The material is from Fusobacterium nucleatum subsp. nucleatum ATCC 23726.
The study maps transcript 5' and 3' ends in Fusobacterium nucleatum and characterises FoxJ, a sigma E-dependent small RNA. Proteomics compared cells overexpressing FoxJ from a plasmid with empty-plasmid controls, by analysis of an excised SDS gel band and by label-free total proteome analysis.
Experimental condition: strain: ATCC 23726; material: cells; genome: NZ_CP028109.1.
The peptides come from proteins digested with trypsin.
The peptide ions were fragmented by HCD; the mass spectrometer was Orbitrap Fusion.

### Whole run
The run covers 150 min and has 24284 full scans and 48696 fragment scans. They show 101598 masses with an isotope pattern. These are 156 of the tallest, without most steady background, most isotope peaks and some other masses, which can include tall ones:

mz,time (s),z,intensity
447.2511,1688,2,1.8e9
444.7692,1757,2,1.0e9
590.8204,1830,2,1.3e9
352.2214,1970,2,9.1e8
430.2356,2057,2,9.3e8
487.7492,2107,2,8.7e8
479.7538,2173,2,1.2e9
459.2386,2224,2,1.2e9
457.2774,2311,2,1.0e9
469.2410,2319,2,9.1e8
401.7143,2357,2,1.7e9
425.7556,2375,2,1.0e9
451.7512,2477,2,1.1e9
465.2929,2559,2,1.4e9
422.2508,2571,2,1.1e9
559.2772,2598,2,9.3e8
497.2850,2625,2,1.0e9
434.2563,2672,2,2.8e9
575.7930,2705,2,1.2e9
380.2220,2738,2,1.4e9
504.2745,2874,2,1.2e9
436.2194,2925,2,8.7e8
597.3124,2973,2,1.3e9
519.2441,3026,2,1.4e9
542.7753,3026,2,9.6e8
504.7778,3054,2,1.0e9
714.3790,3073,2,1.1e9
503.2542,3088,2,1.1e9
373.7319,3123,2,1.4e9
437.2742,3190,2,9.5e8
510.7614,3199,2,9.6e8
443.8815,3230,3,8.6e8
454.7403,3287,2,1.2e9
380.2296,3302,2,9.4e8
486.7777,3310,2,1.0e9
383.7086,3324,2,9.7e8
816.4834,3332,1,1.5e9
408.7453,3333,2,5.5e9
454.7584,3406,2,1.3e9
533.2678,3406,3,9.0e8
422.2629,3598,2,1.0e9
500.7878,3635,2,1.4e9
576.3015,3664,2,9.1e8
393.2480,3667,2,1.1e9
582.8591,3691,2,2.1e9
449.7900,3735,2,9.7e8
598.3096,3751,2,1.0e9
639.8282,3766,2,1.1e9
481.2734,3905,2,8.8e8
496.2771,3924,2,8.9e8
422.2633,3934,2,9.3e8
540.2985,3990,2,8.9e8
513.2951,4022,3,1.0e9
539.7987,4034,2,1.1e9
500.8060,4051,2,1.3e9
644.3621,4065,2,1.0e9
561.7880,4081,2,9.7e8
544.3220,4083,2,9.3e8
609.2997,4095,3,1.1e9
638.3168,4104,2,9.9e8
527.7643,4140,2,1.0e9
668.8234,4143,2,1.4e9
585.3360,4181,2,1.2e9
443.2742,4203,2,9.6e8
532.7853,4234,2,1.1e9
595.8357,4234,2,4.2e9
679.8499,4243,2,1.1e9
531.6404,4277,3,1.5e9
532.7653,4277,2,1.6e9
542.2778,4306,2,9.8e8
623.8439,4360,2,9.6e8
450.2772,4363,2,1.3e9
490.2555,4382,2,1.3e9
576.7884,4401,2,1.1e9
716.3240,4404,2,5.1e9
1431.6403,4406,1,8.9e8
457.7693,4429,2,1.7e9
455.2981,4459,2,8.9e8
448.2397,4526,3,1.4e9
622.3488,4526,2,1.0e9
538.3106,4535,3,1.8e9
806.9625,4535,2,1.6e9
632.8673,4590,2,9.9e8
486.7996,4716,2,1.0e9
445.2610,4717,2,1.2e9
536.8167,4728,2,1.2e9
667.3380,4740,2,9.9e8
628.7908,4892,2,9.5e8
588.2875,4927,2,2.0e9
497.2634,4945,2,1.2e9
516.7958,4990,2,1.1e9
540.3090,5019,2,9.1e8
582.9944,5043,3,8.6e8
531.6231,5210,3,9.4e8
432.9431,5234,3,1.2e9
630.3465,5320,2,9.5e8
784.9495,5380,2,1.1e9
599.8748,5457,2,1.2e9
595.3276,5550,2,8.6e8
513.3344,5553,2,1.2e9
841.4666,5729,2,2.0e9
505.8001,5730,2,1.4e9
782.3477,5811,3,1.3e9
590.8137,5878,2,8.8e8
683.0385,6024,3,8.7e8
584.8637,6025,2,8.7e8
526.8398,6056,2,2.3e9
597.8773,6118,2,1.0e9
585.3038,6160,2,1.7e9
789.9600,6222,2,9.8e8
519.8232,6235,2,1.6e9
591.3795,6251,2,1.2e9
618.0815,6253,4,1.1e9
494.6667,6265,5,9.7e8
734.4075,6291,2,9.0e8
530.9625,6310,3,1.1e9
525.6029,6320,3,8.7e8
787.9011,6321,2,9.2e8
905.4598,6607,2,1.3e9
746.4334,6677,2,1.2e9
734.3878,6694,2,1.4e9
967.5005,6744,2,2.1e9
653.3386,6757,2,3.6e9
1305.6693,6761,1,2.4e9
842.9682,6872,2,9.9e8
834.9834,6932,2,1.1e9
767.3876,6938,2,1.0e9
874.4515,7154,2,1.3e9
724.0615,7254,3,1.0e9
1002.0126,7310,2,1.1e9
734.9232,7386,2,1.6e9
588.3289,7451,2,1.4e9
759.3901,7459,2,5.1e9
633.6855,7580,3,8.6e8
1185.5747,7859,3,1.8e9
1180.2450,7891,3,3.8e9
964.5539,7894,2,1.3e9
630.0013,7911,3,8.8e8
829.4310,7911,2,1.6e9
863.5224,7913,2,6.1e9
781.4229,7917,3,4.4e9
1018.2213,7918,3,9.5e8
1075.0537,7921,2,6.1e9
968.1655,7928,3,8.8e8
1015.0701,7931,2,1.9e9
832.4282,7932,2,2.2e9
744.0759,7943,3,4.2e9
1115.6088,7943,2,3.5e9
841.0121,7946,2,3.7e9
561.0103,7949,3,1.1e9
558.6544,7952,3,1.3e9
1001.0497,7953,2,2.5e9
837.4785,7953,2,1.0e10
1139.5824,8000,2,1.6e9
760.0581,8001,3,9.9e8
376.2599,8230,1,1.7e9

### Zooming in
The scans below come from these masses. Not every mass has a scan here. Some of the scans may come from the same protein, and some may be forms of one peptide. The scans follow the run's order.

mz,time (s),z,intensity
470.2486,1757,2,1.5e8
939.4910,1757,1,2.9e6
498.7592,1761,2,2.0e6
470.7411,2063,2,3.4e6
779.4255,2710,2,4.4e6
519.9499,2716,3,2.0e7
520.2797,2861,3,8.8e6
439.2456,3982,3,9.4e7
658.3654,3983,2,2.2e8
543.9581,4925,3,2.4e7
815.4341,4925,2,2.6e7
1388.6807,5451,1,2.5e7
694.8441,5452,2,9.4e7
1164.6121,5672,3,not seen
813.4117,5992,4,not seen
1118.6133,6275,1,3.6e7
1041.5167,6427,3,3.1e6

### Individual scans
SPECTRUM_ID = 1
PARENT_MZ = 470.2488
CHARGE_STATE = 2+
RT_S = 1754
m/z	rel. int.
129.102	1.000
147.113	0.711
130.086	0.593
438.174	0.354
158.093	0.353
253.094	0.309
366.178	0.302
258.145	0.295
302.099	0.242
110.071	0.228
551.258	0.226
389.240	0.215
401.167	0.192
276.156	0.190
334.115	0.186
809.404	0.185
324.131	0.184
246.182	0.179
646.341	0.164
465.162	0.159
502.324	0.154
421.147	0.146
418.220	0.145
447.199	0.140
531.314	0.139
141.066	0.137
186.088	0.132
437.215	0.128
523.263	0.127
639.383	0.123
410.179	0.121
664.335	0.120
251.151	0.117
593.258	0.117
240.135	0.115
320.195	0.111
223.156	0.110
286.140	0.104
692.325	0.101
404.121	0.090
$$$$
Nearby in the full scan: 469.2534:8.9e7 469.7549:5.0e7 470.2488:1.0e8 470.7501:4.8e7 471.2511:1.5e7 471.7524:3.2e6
Best match: NADHIIEK (prob. 85%); else DANHIIEK (prob. 10%)
The evidence is split between these peptides.
From: Serine--tRNA ligase (serS, Q8RH11)
Peak assignments, assuming the first: {"imm. H": 110.071, "y1-H2O": 129.102, "y1-NH3": 130.086, "y1": 147.113, "a2": 158.093, "b2": 186.088, "int. HI-CO": 223.156, "int. HI": 251.151, "int. DH": 253.094, "y2-H2O": 258.145, "y2": 276.156, "y5++": 320.195, "int. ADH": 324.131, "int. DHI": 366.178, "y3": 389.240, "a4": 410.179, "b4-NH3": 421.147, "int. ADHI": 437.215, "b4": 438.174, "y4": 502.324, "a5": 523.263, "b5": 551.258, "y5": 639.383, "b6": 664.335}
Likely interfering peptide: KYDGEVVK/2 at m/z 469.25, with y2 246.182, y5 531.314, b5 593.258, y6 646.341, b6 692.325, y7 809.404

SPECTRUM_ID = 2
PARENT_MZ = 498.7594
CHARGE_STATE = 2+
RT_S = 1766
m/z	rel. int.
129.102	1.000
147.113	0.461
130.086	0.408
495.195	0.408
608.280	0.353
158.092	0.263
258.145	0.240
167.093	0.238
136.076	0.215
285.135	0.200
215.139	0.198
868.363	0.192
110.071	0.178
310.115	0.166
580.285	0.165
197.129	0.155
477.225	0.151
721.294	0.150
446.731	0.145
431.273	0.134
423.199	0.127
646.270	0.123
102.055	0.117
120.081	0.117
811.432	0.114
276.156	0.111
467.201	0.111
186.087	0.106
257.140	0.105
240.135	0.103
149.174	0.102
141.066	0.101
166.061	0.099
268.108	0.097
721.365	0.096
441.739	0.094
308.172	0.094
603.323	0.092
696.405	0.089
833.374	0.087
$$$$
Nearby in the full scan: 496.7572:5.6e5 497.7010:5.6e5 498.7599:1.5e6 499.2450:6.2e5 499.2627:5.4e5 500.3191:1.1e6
Relative to scan 1, this peptide measures about 57.02 Da heavier. Shared peaks include that scan's b2, y1 and y2. Moved by the same mass: scan 1's b4 to 495.195, b5 to 608.280, b6 to 721.365, y5 to 696.405.
Best match: NADH[Carbamidomethyl]IIEK (prob. 90%)
From: Serine--tRNA ligase (serS, Q8RH11)
Peak assignments: {"imm. E": 102.055, "imm. H": 110.071, "y1-H2O": 129.102, "y1-NH3": 130.086, "y1": 147.113, "a2": 158.092, "b2": 186.087, "y2-H2O": 258.145, "y2": 276.156, "int. H[Carbamidomethyl]I": 308.172, "int. DH[Carbamidomethyl]": 310.115, "int. DH[Carbamidomethyl]I": 423.199, "y7++": 441.739, "a4": 467.201, "b4": 495.195, "a5": 580.285, "b5": 608.280, "y5": 696.405, "b6": 721.365, "y6": 811.432, "b7-NH3": 833.374}

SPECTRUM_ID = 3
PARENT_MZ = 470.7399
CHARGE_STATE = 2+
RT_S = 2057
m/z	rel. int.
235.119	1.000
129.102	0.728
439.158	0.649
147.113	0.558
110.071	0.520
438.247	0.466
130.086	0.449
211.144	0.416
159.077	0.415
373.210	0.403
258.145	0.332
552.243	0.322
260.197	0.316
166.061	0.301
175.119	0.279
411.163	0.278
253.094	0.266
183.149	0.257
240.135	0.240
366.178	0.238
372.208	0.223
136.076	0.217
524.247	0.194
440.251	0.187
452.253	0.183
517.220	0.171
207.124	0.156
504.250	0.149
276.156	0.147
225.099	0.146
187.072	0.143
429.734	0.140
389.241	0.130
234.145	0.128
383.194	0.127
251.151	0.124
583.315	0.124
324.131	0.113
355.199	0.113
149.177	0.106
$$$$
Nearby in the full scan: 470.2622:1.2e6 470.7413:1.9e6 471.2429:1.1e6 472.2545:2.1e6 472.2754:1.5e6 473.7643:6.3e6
Compared with scan 1, the neutral mass is about 0.98 Da heavier. Recurring here: that scan's y1, y2 and y3. Moved by the same mass: scan 1's b2 to 187.072, b4 to 439.158, b5 to 552.243.
Best match: N[Deamidated]ADHIIEK (prob. 95%)
From: Serine--tRNA ligase (serS, Q8RH11)
Peak assignments: {"imm. H": 110.071, "y1-H2O": 129.102, "y1-NH3": 130.086, "y1": 147.113, "a2": 159.077, "b2": 187.072, "y2-H2O": 258.145, "y2": 276.156, "int. ADH": 324.131, "int. DHI": 366.178, "y3": 389.241, "a4": 411.163, "b4": 439.158, "a5": 524.247, "b5": 552.243}

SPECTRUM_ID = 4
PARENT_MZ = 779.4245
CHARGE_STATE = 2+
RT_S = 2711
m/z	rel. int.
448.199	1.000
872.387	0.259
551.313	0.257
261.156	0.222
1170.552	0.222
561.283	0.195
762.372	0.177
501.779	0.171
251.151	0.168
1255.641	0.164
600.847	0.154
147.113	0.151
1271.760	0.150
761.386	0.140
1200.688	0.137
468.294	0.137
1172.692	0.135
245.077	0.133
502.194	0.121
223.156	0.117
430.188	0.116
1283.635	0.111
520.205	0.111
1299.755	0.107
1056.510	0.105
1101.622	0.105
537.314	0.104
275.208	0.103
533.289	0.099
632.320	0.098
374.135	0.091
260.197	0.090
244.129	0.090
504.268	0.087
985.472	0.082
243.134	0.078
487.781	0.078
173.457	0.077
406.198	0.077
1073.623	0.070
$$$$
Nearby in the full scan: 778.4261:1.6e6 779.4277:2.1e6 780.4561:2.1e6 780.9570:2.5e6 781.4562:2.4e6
Best match: ERNNASAEIANLKK (prob. 90%)
From: Serine--tRNA ligase (serS, Q8RH11)
Peak assignments: {"y1": 147.113, "y2": 275.208, "b8": 872.387, "b9": 985.472, "b10": 1056.510, "b11": 1170.552, "a12": 1255.641, "b12": 1283.635}

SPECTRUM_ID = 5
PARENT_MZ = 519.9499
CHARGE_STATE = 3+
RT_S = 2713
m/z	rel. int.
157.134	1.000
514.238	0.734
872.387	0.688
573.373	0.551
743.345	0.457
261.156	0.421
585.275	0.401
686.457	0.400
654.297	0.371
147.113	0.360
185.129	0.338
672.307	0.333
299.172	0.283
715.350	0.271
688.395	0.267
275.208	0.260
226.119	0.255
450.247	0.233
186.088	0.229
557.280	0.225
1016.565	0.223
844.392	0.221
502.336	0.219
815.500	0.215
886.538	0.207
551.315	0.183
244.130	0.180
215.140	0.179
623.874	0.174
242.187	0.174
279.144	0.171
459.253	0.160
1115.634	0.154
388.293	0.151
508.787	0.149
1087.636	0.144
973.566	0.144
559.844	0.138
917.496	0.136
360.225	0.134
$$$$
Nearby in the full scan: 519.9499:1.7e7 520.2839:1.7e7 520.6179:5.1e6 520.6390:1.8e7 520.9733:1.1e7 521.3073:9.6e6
Same neutral mass as scan 4, in a different charge state and at about the same time. Shared peaks include scan 4's b8, y1 and y2.
Best match: ERNNASAEIANLKK (prob. 99%)
From: Serine--tRNA ligase (serS, Q8RH11)
Peak assignments: {"y1": 147.113, "int. IA-CO": 157.134, "int. IA": 185.129, "int. NA": 186.088, "int. LK": 242.187, "y2": 275.208, "int. IAN": 299.172, "y3": 388.293, "y4": 502.336, "b4": 514.238, "a5": 557.280, "y5": 573.373, "b5": 585.275, "b6-H2O": 654.297, "b6": 672.307, "y6": 686.457, "a7": 715.350, "b7": 743.345, "y7": 815.500, "a8": 844.392, "b8": 872.387, "y8": 886.538, "y9": 973.566}

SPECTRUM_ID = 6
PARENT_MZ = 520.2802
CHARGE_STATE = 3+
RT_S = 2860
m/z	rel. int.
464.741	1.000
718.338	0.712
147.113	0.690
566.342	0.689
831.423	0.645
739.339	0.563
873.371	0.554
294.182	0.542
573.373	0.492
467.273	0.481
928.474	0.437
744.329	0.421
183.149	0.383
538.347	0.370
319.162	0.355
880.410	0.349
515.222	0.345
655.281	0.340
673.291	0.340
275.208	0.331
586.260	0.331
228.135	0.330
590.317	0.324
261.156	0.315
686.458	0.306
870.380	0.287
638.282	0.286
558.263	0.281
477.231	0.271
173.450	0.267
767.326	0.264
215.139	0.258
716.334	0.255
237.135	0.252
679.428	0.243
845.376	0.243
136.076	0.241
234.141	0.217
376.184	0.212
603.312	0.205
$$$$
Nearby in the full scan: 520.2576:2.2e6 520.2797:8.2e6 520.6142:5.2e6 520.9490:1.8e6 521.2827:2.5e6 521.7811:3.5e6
Against scan 4, the neutral mass is about 0.98 Da heavier. The peaks in common include that scan's y1 and y2. Shifted by that mass: scan 4's b8 to 873.371.
Best match: ERN[Deamidated]NASAEIANLKK (prob. 55%); else ERNN[Deamidated]ASAEIANLKK (prob. 45%)
The site of the modification is ambiguous.
From: Serine--tRNA ligase (serS, Q8RH11)
Peak assignments, assuming the first: {"y1": 147.113, "y2": 275.208, "b4": 515.222, "a5": 558.263, "y5": 573.373, "b5": 586.260, "b6-H2O": 655.281, "b6": 673.291, "y6": 686.458, "a7": 716.334, "b7": 744.329, "a8": 845.376, "b8": 873.371}

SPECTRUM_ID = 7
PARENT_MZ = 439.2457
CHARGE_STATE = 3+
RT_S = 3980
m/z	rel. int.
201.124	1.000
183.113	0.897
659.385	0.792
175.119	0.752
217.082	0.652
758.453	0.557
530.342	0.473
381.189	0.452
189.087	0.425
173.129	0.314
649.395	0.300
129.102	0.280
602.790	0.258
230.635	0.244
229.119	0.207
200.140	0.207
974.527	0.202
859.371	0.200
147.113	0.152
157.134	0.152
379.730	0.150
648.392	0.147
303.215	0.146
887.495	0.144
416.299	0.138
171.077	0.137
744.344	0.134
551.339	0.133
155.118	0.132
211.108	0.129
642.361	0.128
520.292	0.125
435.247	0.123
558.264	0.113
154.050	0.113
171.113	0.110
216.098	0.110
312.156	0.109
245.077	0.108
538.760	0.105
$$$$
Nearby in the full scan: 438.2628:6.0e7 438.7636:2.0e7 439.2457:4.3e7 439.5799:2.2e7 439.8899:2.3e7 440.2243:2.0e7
Best match: EVLSEVENLKR (prob. 99%)
From: Serine--tRNA ligase (serS, Q8RH11)
Peak assignments: {"y1": 175.119, "int. SE-CO": 189.087, "y3-NH3++": 200.140, "a2": 201.124, "b2-H2O": 211.108, "int. SE": 217.082, "b2": 229.119, "y2": 303.215, "y6++": 379.730, "y3": 416.299, "y7-H2O++": 435.247, "y4": 530.342, "y5-NH3": 642.361, "y5": 659.385, "y6": 758.453, "y7": 887.495, "y8": 974.527}

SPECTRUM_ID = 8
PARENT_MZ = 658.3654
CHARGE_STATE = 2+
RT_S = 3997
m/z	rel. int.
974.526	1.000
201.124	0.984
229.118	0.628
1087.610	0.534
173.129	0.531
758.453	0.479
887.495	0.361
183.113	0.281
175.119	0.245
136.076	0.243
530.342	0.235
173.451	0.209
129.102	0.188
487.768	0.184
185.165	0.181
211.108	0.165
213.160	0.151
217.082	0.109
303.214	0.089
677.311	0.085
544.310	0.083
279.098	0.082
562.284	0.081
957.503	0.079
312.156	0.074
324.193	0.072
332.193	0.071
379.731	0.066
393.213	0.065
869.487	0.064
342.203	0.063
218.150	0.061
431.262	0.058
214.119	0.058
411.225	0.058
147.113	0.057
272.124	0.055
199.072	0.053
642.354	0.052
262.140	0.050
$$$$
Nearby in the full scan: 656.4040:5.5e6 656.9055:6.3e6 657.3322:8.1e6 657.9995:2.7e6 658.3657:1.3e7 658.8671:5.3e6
The same neutral mass as scan 7, at another charge and at about the same time. Shared peaks include that scan's b2, y1, y2, y4, y6, y6++, y7 and y8.
Best match: EVLSEVENLKR (prob. 99%)
From: Serine--tRNA ligase (serS, Q8RH11)
Peak assignments: {"y1": 175.119, "int. VL-CO": 185.165, "int. SE-H2O": 199.072, "a2": 201.124, "b2-H2O": 211.108, "int. VL": 213.160, "int. SE": 217.082, "b2": 229.118, "y2": 303.214, "b3-H2O": 324.193, "b3": 342.203, "y6++": 379.731, "b4-H2O": 411.225, "y8++": 487.768, "y4": 530.342, "y9++": 544.310, "y5-NH3": 642.354, "y6": 758.453, "y7-H2O": 869.487, "y7": 887.495, "y8-NH3": 957.503, "y8": 974.526, "y9": 1087.610}

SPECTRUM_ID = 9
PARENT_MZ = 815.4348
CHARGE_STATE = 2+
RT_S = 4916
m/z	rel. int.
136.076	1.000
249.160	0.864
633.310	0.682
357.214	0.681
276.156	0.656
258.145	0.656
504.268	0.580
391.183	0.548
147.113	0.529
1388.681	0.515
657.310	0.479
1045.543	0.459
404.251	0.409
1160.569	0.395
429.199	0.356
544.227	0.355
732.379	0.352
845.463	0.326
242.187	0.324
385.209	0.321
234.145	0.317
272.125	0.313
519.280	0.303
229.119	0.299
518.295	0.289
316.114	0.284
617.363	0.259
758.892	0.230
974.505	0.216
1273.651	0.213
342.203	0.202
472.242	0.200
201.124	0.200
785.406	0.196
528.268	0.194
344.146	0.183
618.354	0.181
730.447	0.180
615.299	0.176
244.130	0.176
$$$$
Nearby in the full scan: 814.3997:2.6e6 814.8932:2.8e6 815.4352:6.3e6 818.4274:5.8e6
Best match: IKDLDAELVEIDEK (prob. 99%)
From: Serine--tRNA ligase (serS, Q8RH11)
Peak assignments: {"y1": 147.113, "int. DL-CO": 201.124, "int. DL": 229.119, "b2": 242.187, "int. KD": 244.130, "y2-H2O": 258.145, "y2": 276.156, "int. DAE": 316.114, "int. ELV": 342.203, "int. DLD": 344.146, "b3": 357.214, "y3": 391.183, "int. LDAE": 429.199, "int. KDLD": 472.242, "y4": 504.268, "y5-H2O": 615.299, "y5": 633.310, "y6": 732.379, "y13++": 758.892, "b7": 785.406, "y7": 845.463, "y8": 974.505, "y9": 1045.543, "y10": 1160.569, "y11": 1273.651, "y12": 1388.681}

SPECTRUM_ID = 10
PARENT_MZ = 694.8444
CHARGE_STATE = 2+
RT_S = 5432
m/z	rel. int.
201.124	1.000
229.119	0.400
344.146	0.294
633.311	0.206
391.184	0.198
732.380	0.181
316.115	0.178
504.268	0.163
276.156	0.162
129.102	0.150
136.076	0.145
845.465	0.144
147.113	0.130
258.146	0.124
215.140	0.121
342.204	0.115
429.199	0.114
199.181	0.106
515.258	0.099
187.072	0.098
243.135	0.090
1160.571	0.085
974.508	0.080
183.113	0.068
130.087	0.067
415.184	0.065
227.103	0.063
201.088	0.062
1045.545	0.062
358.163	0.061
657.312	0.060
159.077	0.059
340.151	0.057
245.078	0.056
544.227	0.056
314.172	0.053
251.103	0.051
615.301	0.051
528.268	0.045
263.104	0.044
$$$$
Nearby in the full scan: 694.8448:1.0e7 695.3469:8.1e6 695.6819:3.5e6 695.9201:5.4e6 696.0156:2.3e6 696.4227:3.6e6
Relative to scan 9, the neutral mass is about 241.18 Da lighter. Shared peaks include that scan's y3, y4, y5, y6, y7, y8, y9 and y10. Shifted by that mass: scan 9's b7 to 544.227 (b5 here).
Best match: DLDAELVEIDEK (prob. 99%)
From: Serine--tRNA ligase (serS, Q8RH11)
Peak assignments: {"y1-H2O": 129.102, "y1-NH3": 130.087, "y1": 147.113, "int. DA-CO": 159.077, "int. DA": 187.072, "int. AE": 201.088, "a2": 201.124, "int. EL-CO": 215.140, "b2": 229.119, "int. EL": 243.135, "int. DE": 245.078, "y2-H2O": 258.146, "y2": 276.156, "int. AEL": 314.172, "int. DAE": 316.115, "int. EID-H2O": 340.151, "int. ELV": 342.204, "b3": 344.146, "int. EID": 358.163, "y3": 391.184, "b4": 415.184, "int. LDAE": 429.199, "y4": 504.268, "b5": 544.227, "y5-H2O": 615.301, "y5": 633.311, "b6": 657.312, "y6": 732.380, "y7": 845.465, "y8": 974.508, "y9": 1045.545, "y10": 1160.571}

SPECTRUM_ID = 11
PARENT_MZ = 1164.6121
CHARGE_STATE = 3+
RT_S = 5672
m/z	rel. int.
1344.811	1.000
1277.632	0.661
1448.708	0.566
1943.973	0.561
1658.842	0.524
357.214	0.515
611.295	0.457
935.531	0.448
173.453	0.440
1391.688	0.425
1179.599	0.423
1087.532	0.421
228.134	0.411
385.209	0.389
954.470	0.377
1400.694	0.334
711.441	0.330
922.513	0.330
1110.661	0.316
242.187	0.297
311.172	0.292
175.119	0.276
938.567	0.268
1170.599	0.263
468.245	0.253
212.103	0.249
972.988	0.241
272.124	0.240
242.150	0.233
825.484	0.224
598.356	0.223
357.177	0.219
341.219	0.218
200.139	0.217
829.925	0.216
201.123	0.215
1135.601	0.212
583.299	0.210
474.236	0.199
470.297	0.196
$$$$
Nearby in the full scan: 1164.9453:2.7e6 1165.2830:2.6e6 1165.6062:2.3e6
Best match: IKDIQLNIPNVYHPSTPIGPDEDYNLEIRK (prob. 90%)
From: Serine--tRNA ligase (serS, Q8RH11)
Peak assignments: {"y3-NH3++": 200.139, "int. PN": 212.103, "int. LN": 228.134, "int. IQ": 242.150, "b2": 242.187, "int. PNV": 311.172, "int. LNI": 341.219, "int. DIQ": 357.177, "b3": 357.214, "b4": 470.297, "int. PNVY": 474.236, "b5": 598.356, "int. PNVYH": 611.295, "b6": 711.441, "b7": 825.484, "y14++": 829.925, "y7": 935.531, "b8": 938.567, "y9": 1179.599, "y22++": 1277.632, "y11": 1391.688, "y12": 1448.708, "y14": 1658.842, "y17": 1943.973}

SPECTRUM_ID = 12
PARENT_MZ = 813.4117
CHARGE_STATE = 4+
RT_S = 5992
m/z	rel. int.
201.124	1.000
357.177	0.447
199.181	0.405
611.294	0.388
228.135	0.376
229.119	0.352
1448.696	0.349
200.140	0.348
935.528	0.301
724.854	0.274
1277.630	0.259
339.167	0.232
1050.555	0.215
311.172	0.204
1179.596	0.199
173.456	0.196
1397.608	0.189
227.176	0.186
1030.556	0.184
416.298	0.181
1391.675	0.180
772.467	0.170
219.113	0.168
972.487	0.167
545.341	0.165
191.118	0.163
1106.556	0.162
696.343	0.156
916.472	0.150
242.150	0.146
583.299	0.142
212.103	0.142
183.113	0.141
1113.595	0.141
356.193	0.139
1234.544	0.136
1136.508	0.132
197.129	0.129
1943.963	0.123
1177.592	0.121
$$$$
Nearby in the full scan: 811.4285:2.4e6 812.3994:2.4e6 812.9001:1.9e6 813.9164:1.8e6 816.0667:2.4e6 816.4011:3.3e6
Compared with scan 11, this peptide measures about 241.20 Da lighter. Shared peaks include that scan's y7, y9, y11, y12, y17 and y22++.
Best match: DIQLNIPNVYHPSTPIGPDEDYNLEIRK (prob. 90%)
From: Serine--tRNA ligase (serS, Q8RH11)
Peak assignments: {"y3-NH3++": 200.140, "a2": 201.124, "int. PN": 212.103, "int. LN": 228.135, "b2": 229.119, "int. IQ": 242.150, "int. PNV": 311.172, "b3-H2O": 339.167, "int. QLN": 356.193, "b3": 357.177, "y3": 416.298, "y4": 545.341, "int. PNVYH": 611.294, "y11++": 696.343, "y12++": 724.854, "y6": 772.467, "y7": 935.528, "y17++": 972.487, "y8": 1050.555, "y9": 1179.596, "y22++": 1277.630, "y11": 1391.675, "y12": 1448.696, "y17": 1943.963}

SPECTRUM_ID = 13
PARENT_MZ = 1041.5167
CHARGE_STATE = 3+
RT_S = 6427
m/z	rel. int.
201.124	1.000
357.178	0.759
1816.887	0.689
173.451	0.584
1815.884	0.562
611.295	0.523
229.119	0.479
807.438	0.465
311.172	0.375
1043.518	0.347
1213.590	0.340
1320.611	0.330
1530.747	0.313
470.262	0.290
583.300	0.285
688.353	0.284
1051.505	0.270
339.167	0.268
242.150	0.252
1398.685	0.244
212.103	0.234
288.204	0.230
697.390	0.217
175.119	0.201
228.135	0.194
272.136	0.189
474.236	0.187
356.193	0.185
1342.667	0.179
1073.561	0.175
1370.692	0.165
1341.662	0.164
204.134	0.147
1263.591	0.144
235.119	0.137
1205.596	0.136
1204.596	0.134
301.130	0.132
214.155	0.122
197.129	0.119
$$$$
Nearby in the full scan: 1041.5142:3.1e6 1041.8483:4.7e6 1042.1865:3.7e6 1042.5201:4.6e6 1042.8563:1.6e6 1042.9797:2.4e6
Compared with scan 12, this peptide measures about 128.09 Da lighter. Shared peaks include that scan's b2 and b3. Shifted by that mass: scan 12's y3 to 288.204 (y2 here), y7 to 807.438 (y6 here), y9 to 1051.505 (y8 here), y11 to 1263.591 (y10 here), y12 to 1320.611 (y11 here).
Best match: DIQLNIPNVYHPSTPIGPDEDYNLEIR (prob. 90%)
From: Serine--tRNA ligase (serS, Q8RH11)
Peak assignments: {"y1": 175.119, "a2": 201.124, "int. PN": 212.103, "int. IQ-CO": 214.155, "int. LN": 228.135, "b2": 229.119, "int. HP": 235.119, "int. IQ": 242.150, "y2": 288.204, "int. YH": 301.130, "int. PNV": 311.172, "b3-H2O": 339.167, "int. QLN": 356.193, "b3": 357.178, "b4": 470.262, "int. PNVY": 474.236, "int. PNVYH": 611.295, "b6": 697.390, "y6": 807.438, "y8": 1051.505, "y21++": 1213.590, "y10": 1263.591, "y11": 1320.611, "y13": 1530.747, "y16": 1815.884, "y16 isotope": 1816.887}

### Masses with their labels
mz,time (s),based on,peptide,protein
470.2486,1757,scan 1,NADHIIEK,serS
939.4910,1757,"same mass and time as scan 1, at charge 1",NADHIIEK,serS
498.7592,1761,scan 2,NADH[Carbamidomethyl]IIEK,serS
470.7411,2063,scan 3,N[Deamidated]ADHIIEK,serS
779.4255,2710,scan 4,ERNNASAEIANLKK,serS
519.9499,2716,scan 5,ERNNASAEIANLKK,serS
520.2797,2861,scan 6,ERN[Deamidated]NASAEIANLKK (site uncertain),serS
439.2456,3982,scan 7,EVLSEVENLKR,serS
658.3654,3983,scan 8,EVLSEVENLKR,serS
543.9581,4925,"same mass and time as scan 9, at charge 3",IKDLDAELVEIDEK,serS
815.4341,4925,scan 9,IKDLDAELVEIDEK,serS
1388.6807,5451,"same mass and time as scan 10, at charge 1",DLDAELVEIDEK,serS
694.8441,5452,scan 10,DLDAELVEIDEK,serS
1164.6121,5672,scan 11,IKDIQLNIPNVYHPSTPIGPDEDYNLEIRK,serS
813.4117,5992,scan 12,DIQLNIPNVYHPSTPIGPDEDYNLEIRK,serS
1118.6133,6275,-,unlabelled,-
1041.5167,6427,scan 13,DIQLNIPNVYHPSTPIGPDEDYNLEIR,serS

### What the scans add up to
- Scans 1, 2, 3, 4, 5, 6, 7, 8, 9, 10, 11, 12 and 13: 8 peptides of Serine--tRNA ligase (serS, Q8RH11). These scans cover residues 39-63, 67-74 and 82-125 of its 421 residues.